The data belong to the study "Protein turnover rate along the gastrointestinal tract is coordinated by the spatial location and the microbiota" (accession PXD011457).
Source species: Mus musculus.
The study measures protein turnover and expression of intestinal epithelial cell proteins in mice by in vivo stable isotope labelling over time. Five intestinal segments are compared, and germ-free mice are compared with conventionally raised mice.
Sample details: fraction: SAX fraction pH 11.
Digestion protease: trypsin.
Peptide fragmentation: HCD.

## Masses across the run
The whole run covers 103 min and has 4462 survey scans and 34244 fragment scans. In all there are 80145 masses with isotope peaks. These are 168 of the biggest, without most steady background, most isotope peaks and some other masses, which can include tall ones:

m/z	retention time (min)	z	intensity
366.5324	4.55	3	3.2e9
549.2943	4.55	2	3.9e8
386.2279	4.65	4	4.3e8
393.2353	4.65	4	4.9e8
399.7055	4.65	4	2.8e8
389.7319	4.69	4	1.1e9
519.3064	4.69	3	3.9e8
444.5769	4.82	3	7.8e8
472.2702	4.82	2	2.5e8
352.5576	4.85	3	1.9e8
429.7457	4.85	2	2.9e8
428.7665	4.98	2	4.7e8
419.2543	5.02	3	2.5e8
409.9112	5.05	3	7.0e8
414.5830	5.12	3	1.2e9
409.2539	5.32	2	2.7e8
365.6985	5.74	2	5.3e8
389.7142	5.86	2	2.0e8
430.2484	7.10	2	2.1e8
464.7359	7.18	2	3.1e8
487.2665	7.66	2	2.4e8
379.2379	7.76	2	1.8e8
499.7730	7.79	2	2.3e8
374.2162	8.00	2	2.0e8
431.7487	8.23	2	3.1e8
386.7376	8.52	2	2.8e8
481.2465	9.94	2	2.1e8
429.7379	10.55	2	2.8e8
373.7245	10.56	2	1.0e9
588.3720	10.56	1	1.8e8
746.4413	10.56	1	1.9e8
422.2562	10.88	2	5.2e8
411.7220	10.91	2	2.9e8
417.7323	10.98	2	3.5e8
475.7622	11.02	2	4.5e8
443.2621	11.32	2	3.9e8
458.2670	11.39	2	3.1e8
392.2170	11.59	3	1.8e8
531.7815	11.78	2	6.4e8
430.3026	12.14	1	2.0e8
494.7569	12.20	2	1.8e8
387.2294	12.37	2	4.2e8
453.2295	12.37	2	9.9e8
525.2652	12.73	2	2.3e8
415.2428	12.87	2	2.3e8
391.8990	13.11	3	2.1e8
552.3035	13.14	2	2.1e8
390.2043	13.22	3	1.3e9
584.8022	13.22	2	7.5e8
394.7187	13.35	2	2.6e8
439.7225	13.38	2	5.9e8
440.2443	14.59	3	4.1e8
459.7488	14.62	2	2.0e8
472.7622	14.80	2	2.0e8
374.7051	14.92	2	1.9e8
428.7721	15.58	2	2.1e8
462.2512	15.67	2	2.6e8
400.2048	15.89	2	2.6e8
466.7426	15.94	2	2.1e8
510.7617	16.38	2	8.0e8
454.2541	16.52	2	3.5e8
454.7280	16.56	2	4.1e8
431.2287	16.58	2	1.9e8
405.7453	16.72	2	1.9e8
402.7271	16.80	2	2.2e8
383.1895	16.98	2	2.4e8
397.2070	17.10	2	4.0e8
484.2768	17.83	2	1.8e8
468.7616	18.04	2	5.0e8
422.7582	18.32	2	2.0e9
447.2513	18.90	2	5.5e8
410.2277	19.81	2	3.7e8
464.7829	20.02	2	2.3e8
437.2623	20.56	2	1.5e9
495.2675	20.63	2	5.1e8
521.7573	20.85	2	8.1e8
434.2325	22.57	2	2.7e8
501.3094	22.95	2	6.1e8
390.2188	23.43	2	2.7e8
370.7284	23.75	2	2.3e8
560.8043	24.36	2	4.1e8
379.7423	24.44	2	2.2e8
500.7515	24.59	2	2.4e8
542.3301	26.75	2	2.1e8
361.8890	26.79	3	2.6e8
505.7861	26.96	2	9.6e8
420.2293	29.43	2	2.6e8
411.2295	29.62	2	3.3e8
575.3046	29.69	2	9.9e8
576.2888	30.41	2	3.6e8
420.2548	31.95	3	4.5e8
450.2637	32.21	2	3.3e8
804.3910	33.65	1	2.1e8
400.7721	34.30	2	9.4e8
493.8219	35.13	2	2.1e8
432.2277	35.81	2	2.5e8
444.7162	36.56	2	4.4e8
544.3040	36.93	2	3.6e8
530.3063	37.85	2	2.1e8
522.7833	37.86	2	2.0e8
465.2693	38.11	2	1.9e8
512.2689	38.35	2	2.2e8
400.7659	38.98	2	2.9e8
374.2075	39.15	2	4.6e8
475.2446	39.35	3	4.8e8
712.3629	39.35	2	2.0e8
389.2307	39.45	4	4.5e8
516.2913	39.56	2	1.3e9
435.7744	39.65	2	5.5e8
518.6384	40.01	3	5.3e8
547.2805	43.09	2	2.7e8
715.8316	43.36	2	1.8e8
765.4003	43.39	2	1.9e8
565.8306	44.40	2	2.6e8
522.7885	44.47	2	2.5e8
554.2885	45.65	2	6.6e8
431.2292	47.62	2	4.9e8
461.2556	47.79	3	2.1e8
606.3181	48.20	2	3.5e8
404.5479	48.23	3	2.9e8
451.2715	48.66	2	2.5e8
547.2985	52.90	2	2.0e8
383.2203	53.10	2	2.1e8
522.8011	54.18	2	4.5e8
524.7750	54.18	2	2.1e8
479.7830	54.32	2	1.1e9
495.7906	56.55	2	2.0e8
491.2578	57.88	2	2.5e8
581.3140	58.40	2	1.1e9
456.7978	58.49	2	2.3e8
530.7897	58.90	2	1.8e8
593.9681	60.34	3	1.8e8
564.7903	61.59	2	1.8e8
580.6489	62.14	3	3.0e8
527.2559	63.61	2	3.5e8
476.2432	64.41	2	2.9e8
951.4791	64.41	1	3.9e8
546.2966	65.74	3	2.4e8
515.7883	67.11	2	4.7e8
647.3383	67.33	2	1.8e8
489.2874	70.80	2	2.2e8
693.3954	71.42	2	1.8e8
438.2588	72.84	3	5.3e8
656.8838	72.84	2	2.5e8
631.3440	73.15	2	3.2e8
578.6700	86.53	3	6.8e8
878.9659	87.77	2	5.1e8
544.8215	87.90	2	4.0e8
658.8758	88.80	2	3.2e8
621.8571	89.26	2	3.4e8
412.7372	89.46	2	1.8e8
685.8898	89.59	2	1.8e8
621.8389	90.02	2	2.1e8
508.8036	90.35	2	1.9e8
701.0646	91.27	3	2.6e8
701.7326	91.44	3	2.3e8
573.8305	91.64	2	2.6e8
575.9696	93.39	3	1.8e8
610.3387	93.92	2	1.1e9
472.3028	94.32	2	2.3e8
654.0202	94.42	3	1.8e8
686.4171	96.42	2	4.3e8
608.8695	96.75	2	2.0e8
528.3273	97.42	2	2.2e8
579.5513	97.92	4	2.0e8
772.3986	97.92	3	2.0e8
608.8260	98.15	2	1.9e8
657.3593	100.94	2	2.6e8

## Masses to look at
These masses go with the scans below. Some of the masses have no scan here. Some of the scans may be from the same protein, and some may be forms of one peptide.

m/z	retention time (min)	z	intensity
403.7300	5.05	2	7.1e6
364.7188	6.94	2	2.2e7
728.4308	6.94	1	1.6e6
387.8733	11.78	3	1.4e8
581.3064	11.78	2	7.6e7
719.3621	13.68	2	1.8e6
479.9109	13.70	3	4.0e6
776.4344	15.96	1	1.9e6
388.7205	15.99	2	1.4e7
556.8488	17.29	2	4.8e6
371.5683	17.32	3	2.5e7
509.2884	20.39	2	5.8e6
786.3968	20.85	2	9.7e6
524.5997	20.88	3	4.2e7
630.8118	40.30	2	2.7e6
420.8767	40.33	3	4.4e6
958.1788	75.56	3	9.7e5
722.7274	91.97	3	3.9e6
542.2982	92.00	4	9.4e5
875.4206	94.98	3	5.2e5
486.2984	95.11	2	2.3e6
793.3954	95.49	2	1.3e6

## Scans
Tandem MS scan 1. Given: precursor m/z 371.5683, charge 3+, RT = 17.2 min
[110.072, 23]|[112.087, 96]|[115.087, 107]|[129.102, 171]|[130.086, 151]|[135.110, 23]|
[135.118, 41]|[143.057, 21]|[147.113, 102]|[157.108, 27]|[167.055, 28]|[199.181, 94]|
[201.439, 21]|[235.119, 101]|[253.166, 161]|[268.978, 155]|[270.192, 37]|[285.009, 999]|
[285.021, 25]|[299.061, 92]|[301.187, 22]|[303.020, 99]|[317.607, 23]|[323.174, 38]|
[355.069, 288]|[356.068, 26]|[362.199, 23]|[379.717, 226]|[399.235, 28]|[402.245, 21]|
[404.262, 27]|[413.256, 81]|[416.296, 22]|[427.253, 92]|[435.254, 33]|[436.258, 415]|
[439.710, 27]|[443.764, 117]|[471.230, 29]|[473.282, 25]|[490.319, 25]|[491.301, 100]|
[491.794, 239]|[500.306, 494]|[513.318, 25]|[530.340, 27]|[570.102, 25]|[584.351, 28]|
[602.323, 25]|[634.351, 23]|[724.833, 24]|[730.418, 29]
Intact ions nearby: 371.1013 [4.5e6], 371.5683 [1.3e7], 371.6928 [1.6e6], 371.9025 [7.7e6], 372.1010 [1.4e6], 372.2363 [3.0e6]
Labelled peaks:
y1: 147.113
y3: 416.296
y4: 530.340
y6: 730.418
y7 2+: 443.764
y8 2+: 500.306
b7 2+: 427.253
y1-H2O: 129.102
y1-NH3: 130.086
y4-NH3: 513.318
y5-NH3: 584.351
y7-NH3 2+: 435.254
y8-H2O 2+: 491.301
y8-NH3 2+: 491.794
a2: 199.181
int(LRE): 399.235
int(REAN): 471.230
Imm-R-NH3: 112.087
Top hit: LLREANRLK
Probability correct: 0.99

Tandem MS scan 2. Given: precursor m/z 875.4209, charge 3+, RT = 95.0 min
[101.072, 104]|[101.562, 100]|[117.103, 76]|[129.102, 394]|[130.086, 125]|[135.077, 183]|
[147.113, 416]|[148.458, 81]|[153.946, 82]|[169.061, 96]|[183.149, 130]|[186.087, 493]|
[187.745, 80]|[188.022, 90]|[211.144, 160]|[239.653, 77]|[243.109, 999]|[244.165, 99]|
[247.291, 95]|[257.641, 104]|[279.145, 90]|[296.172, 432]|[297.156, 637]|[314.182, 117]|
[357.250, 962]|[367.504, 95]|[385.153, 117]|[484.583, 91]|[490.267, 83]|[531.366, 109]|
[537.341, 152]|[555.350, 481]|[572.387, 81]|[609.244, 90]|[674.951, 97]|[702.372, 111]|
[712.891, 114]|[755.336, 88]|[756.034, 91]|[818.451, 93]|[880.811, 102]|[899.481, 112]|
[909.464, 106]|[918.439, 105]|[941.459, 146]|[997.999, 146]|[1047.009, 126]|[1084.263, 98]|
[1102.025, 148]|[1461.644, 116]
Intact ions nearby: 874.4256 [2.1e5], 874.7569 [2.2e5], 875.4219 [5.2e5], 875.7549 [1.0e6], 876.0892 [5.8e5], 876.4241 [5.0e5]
Labelled peaks:
y1: 147.113
y3: 357.250
y5: 555.350
y16 2+: 941.459
y17 2+: 997.999
b2: 186.087
b3: 243.109
y1-H2O: 129.102
y1-NH3: 130.086
y5-H2O: 537.341
b2-NH3: 169.061
int(IP-CO): 183.149
int(IP): 211.144
Imm-Q: 101.072
Top hit: ANGVQC(+57.02)LAC(+57.02)YM(+15.99)EAGRVC(+57.02)IPTPLK
Probability correct: 0.90

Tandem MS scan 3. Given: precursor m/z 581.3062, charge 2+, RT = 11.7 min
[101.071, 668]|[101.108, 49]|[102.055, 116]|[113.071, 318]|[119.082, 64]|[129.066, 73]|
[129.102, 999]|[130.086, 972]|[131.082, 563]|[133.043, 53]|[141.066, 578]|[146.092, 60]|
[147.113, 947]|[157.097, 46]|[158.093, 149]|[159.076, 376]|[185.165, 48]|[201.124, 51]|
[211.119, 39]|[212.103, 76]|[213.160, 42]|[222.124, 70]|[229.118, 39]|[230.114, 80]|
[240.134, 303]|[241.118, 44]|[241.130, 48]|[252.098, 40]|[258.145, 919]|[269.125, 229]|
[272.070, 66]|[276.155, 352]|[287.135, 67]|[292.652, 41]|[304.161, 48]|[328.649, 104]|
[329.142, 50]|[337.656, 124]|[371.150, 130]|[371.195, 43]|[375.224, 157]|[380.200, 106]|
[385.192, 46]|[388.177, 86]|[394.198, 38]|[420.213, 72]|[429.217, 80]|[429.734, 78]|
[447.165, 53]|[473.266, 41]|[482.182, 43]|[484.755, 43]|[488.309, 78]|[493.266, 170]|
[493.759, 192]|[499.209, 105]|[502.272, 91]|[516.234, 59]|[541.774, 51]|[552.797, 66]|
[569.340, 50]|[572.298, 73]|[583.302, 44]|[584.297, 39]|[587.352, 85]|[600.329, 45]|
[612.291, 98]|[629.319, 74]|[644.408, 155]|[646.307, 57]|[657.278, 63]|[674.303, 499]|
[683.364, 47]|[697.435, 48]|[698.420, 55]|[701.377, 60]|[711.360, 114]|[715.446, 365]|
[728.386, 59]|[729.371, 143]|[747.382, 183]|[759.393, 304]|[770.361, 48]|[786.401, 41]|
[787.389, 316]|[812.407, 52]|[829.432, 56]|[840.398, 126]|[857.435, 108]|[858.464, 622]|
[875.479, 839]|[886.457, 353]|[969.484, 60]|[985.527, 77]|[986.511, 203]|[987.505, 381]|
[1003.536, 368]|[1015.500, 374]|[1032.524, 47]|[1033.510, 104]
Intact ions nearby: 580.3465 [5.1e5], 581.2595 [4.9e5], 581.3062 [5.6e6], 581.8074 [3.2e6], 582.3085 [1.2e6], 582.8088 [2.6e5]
Labelled peaks:
y1: 147.113
y2: 276.155
y3: 375.224
y4: 488.309
y5: 644.408
y6: 715.446
y7: 875.479
y8: 1003.536
y8 2+: 502.272
y9 2+: 552.797
b2: 159.076
b3: 287.135
b4: 447.165
b6: 674.303
b6 2+: 337.656
b7: 787.389
b7 2+: 394.198
b8: 886.457
b9: 1015.500
y1-H2O: 129.102
y1-NH3: 130.086
y2-H2O: 258.145
y6-H2O: 697.435
y6-NH3: 698.420
y8-H2O: 985.527
y8-NH3: 986.511
y8-H2O 2+: 493.266
y8-NH3 2+: 493.759
b2-H2O: 141.066
b3-H2O: 269.125
b6-NH3: 657.278
b6-H2O 2+: 328.649
b6-NH3 2+: 329.142
b7-NH3: 770.361
b7-H2O 2+: 385.192
a2: 131.082
a6: 646.307
a7: 759.393
a8: 858.464
a9: 987.505
prec-H2O 2+: 572.298
int(IV-CO): 185.165
int(VE-CO): 201.124
int(TQ-H2O): 212.103
int(IV): 213.160
int(VE): 229.118
int(TQ): 230.114
int(C(+57.02)AR): 388.177
int(QC(+57.02)AR): 516.234
Imm-Q: 101.071
Imm-K: 101.108
Imm-E: 102.055
Imm-C(cam): 133.043
Top hit: GTQC(+57.02)ARIVEK
Probability correct: 0.99

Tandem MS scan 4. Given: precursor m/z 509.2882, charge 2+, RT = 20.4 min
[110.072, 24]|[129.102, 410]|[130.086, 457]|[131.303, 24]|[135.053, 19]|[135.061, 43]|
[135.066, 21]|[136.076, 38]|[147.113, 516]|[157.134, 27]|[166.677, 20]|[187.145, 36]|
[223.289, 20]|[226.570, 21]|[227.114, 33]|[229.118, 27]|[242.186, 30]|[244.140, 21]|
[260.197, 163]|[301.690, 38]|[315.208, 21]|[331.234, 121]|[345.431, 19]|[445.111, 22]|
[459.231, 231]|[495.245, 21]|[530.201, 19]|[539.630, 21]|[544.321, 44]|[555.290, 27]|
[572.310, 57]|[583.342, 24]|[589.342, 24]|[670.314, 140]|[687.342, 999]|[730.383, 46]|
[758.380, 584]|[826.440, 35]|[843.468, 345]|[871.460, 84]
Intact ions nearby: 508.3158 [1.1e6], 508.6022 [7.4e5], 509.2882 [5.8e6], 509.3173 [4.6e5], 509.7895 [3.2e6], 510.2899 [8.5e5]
Labelled peaks:
y1: 147.113
y2: 260.197
y3: 331.234
b2: 244.140
b4: 459.231
b5: 572.310
b6: 687.342
b7: 758.380
b8: 871.460
y1-H2O: 129.102
y1-NH3: 130.086
y2-H2O: 242.186
b2-NH3: 227.114
b5-NH3: 555.290
b6-NH3: 670.314
a5: 544.321
a7: 730.383
a8: 843.468
int(LD): 229.118
Top hit: RSSQLDALK
Probability correct: 0.99

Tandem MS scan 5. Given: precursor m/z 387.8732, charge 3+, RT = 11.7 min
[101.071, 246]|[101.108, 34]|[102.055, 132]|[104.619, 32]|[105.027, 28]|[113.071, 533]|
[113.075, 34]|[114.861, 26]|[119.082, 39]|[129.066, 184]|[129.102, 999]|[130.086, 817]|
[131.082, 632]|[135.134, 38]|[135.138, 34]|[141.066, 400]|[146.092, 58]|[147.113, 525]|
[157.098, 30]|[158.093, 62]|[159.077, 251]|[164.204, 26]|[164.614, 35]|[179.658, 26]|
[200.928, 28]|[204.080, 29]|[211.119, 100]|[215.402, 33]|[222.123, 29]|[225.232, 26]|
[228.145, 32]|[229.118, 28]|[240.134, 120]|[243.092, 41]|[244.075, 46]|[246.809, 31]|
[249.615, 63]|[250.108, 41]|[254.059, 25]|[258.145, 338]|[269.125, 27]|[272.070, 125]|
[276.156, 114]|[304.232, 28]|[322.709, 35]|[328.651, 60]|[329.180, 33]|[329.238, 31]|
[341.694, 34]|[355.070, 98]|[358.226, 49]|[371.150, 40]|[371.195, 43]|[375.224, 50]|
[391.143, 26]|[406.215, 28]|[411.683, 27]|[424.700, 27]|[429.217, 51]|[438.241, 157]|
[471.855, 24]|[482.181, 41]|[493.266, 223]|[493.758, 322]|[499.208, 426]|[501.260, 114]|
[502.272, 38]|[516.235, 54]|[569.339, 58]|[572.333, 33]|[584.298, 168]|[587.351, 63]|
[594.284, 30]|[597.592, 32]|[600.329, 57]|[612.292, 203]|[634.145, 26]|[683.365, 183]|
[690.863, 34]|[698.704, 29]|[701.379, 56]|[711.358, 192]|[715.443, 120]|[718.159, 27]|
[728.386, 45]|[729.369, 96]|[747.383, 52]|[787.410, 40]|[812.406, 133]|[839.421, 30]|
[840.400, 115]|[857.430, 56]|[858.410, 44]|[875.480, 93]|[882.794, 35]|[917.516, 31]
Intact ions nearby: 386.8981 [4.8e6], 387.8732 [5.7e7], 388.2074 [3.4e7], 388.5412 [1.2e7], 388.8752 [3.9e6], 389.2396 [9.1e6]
The same neutral mass as scan 3, in a different charge state and at about the same time. Recurring here: scan 3's b2, y1, y2, y3, y6, y7 and y8 2+.
Labelled peaks:
y1: 147.113
y2: 276.156
y3: 375.224
y5 2+: 322.709
y6: 715.443
y6 2+: 358.226
y7: 875.480
y7 2+: 438.241
y8 2+: 502.272
b2: 159.077
y1-H2O: 129.102
y1-NH3: 130.086
y2-H2O: 258.145
y8-H2O 2+: 493.266
y8-NH3 2+: 493.758
b2-H2O: 141.066
b3-H2O: 269.125
b6-H2O 2+: 328.651
a2: 131.082
int(C(+57.02)ARI): 501.260
int(QC(+57.02)AR): 516.235
Imm-Q: 101.071
Imm-K: 101.108
Imm-E: 102.055
Top hit: GTQC(+57.02)ARIVEK
Probability correct: 0.99

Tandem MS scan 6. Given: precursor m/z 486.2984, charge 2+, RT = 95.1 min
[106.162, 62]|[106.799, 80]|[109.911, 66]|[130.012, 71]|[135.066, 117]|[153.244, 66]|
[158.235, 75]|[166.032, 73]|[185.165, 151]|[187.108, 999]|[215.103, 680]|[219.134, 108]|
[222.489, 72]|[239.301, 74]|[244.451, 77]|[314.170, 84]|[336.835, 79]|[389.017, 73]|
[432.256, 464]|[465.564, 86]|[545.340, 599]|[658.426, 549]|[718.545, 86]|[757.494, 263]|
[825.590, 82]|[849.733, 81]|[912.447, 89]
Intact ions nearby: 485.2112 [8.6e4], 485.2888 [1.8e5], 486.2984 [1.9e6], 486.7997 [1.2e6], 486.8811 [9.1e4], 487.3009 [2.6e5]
Labelled peaks:
y2: 219.134
y4: 432.256
y5: 545.340
y6: 658.426
y7: 757.494
b2: 215.103
b3: 314.170
a2: 187.108
Top hit: DVVILGRSL
Probability correct: 0.99

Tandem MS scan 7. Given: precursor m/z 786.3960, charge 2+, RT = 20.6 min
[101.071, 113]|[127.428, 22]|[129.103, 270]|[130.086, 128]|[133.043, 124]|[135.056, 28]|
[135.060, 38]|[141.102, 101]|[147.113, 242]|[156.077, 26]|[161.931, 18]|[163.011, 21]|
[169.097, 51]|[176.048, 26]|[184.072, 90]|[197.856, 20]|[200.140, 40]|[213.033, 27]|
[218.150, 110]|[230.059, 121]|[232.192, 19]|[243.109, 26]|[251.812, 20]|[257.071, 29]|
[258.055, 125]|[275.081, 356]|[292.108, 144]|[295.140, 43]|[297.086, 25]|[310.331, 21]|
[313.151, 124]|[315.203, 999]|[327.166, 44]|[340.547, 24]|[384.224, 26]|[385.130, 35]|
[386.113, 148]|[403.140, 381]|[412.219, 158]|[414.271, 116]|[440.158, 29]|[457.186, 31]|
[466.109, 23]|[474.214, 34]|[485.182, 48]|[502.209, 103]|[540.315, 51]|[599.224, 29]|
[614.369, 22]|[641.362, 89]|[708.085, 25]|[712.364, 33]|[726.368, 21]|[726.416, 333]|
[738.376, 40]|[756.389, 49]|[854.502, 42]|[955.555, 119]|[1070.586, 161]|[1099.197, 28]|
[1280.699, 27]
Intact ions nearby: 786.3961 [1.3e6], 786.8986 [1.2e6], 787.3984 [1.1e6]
Labelled peaks:
y1: 147.113
y2: 218.150
y3: 315.203
y4: 414.271
y7: 726.416
y9: 955.555
y10: 1070.586
b2: 275.081
b3: 403.140
b4: 502.209
y1-H2O: 129.103
y1-NH3: 130.086
y2-H2O: 200.140
b2-H2O: 257.071
b2-NH3: 258.055
b3-H2O: 385.130
b3-NH3: 386.113
b4-NH3: 485.182
b5-H2O: 599.224
a1: 133.043
a4: 474.214
int(PA-CO): 141.102
int(PA): 169.097
int(NQ): 243.109
int(PSQ-H2O): 295.140
int(PSQ): 313.151
int(PSQV): 412.219
Imm-Q: 101.071
Top hit: C(+57.02)NQVDTKPSQVPAK
Probability correct: 0.99

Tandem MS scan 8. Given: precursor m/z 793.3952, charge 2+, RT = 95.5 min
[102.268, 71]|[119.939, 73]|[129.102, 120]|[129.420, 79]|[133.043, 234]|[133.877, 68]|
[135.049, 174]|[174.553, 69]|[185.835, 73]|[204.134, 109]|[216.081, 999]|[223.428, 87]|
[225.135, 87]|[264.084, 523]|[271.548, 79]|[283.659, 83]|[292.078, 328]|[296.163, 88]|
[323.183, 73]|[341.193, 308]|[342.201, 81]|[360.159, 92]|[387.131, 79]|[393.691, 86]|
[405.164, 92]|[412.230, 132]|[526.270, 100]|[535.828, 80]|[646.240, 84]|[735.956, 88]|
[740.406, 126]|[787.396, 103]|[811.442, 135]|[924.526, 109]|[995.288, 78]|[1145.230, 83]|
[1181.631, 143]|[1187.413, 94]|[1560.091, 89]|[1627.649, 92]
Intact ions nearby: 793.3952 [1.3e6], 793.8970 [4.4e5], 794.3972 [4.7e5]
Labelled peaks:
y2: 204.134
y3: 341.193
y4: 412.230
y5: 526.270
y7: 740.406
y8: 811.442
y9: 924.526
y12: 1181.631
b2: 292.078
b3: 405.164
y1-H2O: 129.102
y3-H2O: 323.183
a1: 133.043
a2: 264.084
int(MLD): 360.159
Top hit: C(+57.02)MLDAALATLNAHGK
Probability correct: 0.99

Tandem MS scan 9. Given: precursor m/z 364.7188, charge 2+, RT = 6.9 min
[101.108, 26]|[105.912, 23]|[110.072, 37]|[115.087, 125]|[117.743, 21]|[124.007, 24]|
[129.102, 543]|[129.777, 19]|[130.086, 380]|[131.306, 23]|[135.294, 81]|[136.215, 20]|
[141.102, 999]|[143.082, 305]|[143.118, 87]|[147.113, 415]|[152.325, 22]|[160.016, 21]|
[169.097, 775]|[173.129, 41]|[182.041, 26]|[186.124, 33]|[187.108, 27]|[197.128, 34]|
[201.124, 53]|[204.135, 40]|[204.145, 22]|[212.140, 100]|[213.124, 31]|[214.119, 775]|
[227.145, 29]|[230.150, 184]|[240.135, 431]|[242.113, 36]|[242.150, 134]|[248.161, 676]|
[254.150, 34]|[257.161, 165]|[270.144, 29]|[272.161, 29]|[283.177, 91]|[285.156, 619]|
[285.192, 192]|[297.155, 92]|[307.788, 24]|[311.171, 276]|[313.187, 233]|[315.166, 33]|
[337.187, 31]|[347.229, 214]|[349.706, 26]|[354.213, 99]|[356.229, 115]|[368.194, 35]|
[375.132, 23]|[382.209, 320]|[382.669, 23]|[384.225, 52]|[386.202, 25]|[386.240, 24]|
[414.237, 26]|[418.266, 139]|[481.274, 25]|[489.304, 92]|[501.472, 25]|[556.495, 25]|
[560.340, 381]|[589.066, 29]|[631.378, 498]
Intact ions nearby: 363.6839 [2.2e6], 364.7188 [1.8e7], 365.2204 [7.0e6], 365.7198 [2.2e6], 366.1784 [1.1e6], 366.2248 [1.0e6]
Labelled peaks:
y1: 147.113
y2: 248.161
y3: 347.229
y4: 418.266
y5: 489.304
y6: 560.340
y7: 631.378
b2: 169.097
b3: 240.135
b4: 311.171
b5: 382.209
b6: 481.274
y1-H2O: 129.102
y1-NH3: 130.086
y2-H2O: 230.150
y4-NH3 2+: 201.124
y6-NH3 2+: 272.161
a2: 141.102
a3: 212.140
a4: 283.177
a5: 354.213
int(AA-CO): 115.087
int(AA): 143.082
int(AAA): 214.119
int(AAV): 242.150
int(AAAA): 285.156
int(AAAV): 313.187
Imm-K: 101.108
Top hit: PAAAAVTK
Probability correct: 0.99

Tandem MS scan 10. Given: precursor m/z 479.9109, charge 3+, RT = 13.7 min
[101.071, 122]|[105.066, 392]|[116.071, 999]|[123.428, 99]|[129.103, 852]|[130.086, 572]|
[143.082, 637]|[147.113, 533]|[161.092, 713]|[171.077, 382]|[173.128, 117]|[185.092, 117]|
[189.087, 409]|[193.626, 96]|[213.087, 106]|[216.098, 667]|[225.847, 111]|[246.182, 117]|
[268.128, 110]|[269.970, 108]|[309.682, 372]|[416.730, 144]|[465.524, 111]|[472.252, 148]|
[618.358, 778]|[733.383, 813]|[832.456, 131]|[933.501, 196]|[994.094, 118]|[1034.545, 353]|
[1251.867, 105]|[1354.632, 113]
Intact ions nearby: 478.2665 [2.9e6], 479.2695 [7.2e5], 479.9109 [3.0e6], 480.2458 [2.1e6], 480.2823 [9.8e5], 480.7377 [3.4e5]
Labelled peaks:
y1: 147.113
y2: 246.182
y5: 618.358
y5 2+: 309.682
y6: 733.383
y7: 832.456
y7 2+: 416.730
y8: 933.501
y9: 1034.545
b2: 189.087
y1-H2O: 129.103
y1-NH3: 130.086
b2-H2O: 171.077
a2: 161.092
int(SQ): 216.098
int(SREV): 472.252
Imm-Q: 101.071
Top hit: STSQTTVDSREVK
Probability correct: 0.99

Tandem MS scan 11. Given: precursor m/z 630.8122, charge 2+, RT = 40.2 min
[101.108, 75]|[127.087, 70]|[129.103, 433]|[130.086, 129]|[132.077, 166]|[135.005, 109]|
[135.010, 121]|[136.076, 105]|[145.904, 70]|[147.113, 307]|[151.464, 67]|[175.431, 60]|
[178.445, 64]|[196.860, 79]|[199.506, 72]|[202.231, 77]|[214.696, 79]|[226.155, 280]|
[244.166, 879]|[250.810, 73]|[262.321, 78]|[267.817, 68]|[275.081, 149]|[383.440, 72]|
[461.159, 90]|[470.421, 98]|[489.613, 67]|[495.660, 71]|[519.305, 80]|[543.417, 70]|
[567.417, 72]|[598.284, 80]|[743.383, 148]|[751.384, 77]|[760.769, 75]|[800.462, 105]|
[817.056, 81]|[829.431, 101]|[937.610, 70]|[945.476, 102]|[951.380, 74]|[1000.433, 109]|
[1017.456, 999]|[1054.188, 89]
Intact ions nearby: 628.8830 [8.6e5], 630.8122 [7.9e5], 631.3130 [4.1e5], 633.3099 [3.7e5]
Labelled peaks:
y1: 147.113
y2: 244.166
y7: 800.462
b2: 275.081
b3: 461.159
b8: 1017.456
y1-H2O: 129.103
y1-NH3: 130.086
y2-H2O: 226.155
b8-NH3: 1000.433
Imm-K: 101.108
Top hit: NC(+57.02)WLARTDPK
Probability correct: 0.90

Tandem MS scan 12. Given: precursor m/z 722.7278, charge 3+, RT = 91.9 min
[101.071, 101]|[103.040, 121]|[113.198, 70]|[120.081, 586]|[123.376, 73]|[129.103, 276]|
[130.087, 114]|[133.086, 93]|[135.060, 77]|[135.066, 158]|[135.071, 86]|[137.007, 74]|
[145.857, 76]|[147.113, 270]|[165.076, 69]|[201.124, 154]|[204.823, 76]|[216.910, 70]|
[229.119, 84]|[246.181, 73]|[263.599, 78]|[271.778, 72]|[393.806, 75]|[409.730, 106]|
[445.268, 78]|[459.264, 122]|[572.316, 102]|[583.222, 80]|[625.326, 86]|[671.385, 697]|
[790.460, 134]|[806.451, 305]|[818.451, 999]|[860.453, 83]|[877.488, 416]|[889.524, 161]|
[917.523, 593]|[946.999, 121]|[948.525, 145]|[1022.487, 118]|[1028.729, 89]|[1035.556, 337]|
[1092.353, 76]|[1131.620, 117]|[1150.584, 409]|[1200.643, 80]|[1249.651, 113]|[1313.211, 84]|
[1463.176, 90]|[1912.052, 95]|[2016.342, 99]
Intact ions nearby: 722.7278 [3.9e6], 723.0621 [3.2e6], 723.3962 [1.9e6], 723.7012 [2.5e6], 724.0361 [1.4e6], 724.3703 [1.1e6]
Labelled peaks:
y1: 147.113
y2: 246.181
y6: 806.451
y7: 877.488
y8: 948.525
y9: 1035.556
y10: 1150.584
y11: 1249.651
y11 2+: 625.326
b6: 572.316
b7: 671.385
b8: 818.451
b8 2+: 409.730
b9: 917.523
b9 2+: 459.264
b11: 1131.620
y1-H2O: 129.103
y1-NH3: 130.087
y7-NH3: 860.453
b12-H2O: 1200.643
a8: 790.460
a9: 889.524
int(EV-CO): 201.124
int(EV): 229.119
Imm-Q: 101.071
Imm-F: 120.081
Top hit: SSARAVVFVVDSAAFQREVK
Probability correct: 0.99

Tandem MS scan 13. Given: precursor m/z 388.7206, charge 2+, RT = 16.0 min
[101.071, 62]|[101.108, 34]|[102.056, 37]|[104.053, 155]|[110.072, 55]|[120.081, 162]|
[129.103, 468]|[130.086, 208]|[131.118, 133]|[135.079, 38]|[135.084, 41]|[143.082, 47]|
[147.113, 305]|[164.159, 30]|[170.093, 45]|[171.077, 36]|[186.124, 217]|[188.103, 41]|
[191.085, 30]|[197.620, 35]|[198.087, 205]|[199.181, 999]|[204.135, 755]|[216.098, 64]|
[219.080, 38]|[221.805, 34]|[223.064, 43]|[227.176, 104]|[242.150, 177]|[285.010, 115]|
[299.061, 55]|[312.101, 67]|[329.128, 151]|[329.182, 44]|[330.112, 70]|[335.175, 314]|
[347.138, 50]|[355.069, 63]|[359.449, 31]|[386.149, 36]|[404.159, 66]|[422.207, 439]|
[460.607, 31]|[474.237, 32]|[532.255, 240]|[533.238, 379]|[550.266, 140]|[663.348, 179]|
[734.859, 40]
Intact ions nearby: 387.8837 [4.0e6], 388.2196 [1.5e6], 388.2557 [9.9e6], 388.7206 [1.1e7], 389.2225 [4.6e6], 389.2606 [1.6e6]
Labelled peaks:
y1: 147.113
y2: 204.135
y3: 335.175
y4: 422.207
y5: 550.266
y6: 663.348
b2: 227.176
y1-H2O: 129.103
y1-NH3: 130.086
y2-H2O: 186.124
y5-H2O: 532.255
y5-NH3: 533.238
a2: 199.181
int(QS-CO): 188.103
int(SM-CO): 191.085
int(QS-H2O): 198.087
int(QS): 216.098
int(SM): 219.080
int(IQ): 242.150
int(QSM-H2O): 329.128
int(IQS): 329.182
int(QSM): 347.138
int(QSMG): 404.159
Imm-Q: 101.071
Imm-K: 101.108
Imm-M: 104.053
Top hit: IIQSMGK
Probability correct: 0.99

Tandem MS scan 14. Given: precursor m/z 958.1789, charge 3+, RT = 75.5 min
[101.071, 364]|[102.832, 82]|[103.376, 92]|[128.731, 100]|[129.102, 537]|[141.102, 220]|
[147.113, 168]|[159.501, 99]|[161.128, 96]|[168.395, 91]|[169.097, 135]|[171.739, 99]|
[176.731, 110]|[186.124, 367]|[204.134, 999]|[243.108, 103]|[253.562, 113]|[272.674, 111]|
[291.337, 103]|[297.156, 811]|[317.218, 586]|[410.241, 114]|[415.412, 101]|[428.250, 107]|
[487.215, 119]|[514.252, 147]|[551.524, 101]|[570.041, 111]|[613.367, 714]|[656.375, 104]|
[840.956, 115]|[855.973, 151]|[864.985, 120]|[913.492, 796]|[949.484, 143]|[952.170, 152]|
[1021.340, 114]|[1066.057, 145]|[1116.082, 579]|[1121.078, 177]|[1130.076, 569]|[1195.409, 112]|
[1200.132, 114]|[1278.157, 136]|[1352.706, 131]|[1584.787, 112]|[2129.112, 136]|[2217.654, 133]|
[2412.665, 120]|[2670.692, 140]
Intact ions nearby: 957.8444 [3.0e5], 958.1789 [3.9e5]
Labelled peaks:
y1: 147.113
y2: 204.134
y3: 317.218
y6: 613.367
b16 2+: 855.973
b17 2+: 913.492
b22 2+: 1130.076
b25 2+: 1278.157
y1-H2O: 129.102
y2-H2O: 186.124
y4-NH3: 428.250
b22-H2O 2+: 1121.078
prec-NH3 3+: 952.170
int(AP-CO): 141.102
int(AP): 169.097
int(PAQ): 297.156
int(PAQL): 410.241
int(PSTLD): 514.252
Imm-Q: 101.071
Top hit: ELNTLRVTRSAAPSTLDSSSTAPAQLGK selected as M+1
Probability correct: 0.60
Lower-ranked matches: other 0.40

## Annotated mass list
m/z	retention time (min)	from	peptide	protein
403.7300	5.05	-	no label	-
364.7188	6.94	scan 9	PAAAAVTK	H1-2
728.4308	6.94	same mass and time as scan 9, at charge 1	PAAAAVTK	H1-2
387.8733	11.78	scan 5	GTQC(+57.02)ARIVEK	Cmpk1
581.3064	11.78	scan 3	GTQC(+57.02)ARIVEK	Cmpk1
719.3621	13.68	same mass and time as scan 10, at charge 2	STSQTTVDSREVK	Coq3
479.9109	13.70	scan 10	STSQTTVDSREVK	Coq3
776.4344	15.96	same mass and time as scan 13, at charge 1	IIQSMGK	Irgm1
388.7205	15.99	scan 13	IIQSMGK	Irgm1
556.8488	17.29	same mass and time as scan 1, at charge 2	LLREANRLK	Hyou1
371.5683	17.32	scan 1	LLREANRLK	Hyou1
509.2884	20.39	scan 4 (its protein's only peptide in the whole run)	RSSQLDALK	Ermp1 (rests on one peptide)
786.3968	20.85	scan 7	C(+57.02)NQVDTKPSQVPAK	UPAR/Ly6 domain-containing protein (Q9D8K1)
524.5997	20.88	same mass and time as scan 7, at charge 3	C(+57.02)NQVDTKPSQVPAK	UPAR/Ly6 domain-containing protein (Q9D8K1)
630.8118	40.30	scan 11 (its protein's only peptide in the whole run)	NC(+57.02)WLARTDPK	Pck2 (rests on one peptide)
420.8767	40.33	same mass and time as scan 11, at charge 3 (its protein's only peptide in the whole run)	NC(+57.02)WLARTDPK	Pck2 (rests on one peptide)
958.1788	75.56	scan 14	ELNTLRVTRSAAPSTLDSSSTAPAQLGK selected as M+1 (uncertain)	Srprb, if the peptide is right
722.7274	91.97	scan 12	SSARAVVFVVDSAAFQREVK	Srprb
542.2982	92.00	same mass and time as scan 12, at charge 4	SSARAVVFVVDSAAFQREVK	Srprb
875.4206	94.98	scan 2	ANGVQC(+57.02)LAC(+57.02)YM(+15.99)EAGRVC(+57.02)IPTPLK	UPAR/Ly6 domain-containing protein (Q9D8K1)
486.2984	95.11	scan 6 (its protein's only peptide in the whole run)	DVVILGRSL	Oga (rests on one peptide)
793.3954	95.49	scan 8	C(+57.02)MLDAALATLNAHGK	Gcn1

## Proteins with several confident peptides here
- Scans 2 and 7: 2 peptides of UPAR/Ly6 domain-containing protein (1810065E05Rik, Q9D8K1). These scans cover residues 106-142 of its 235 residues.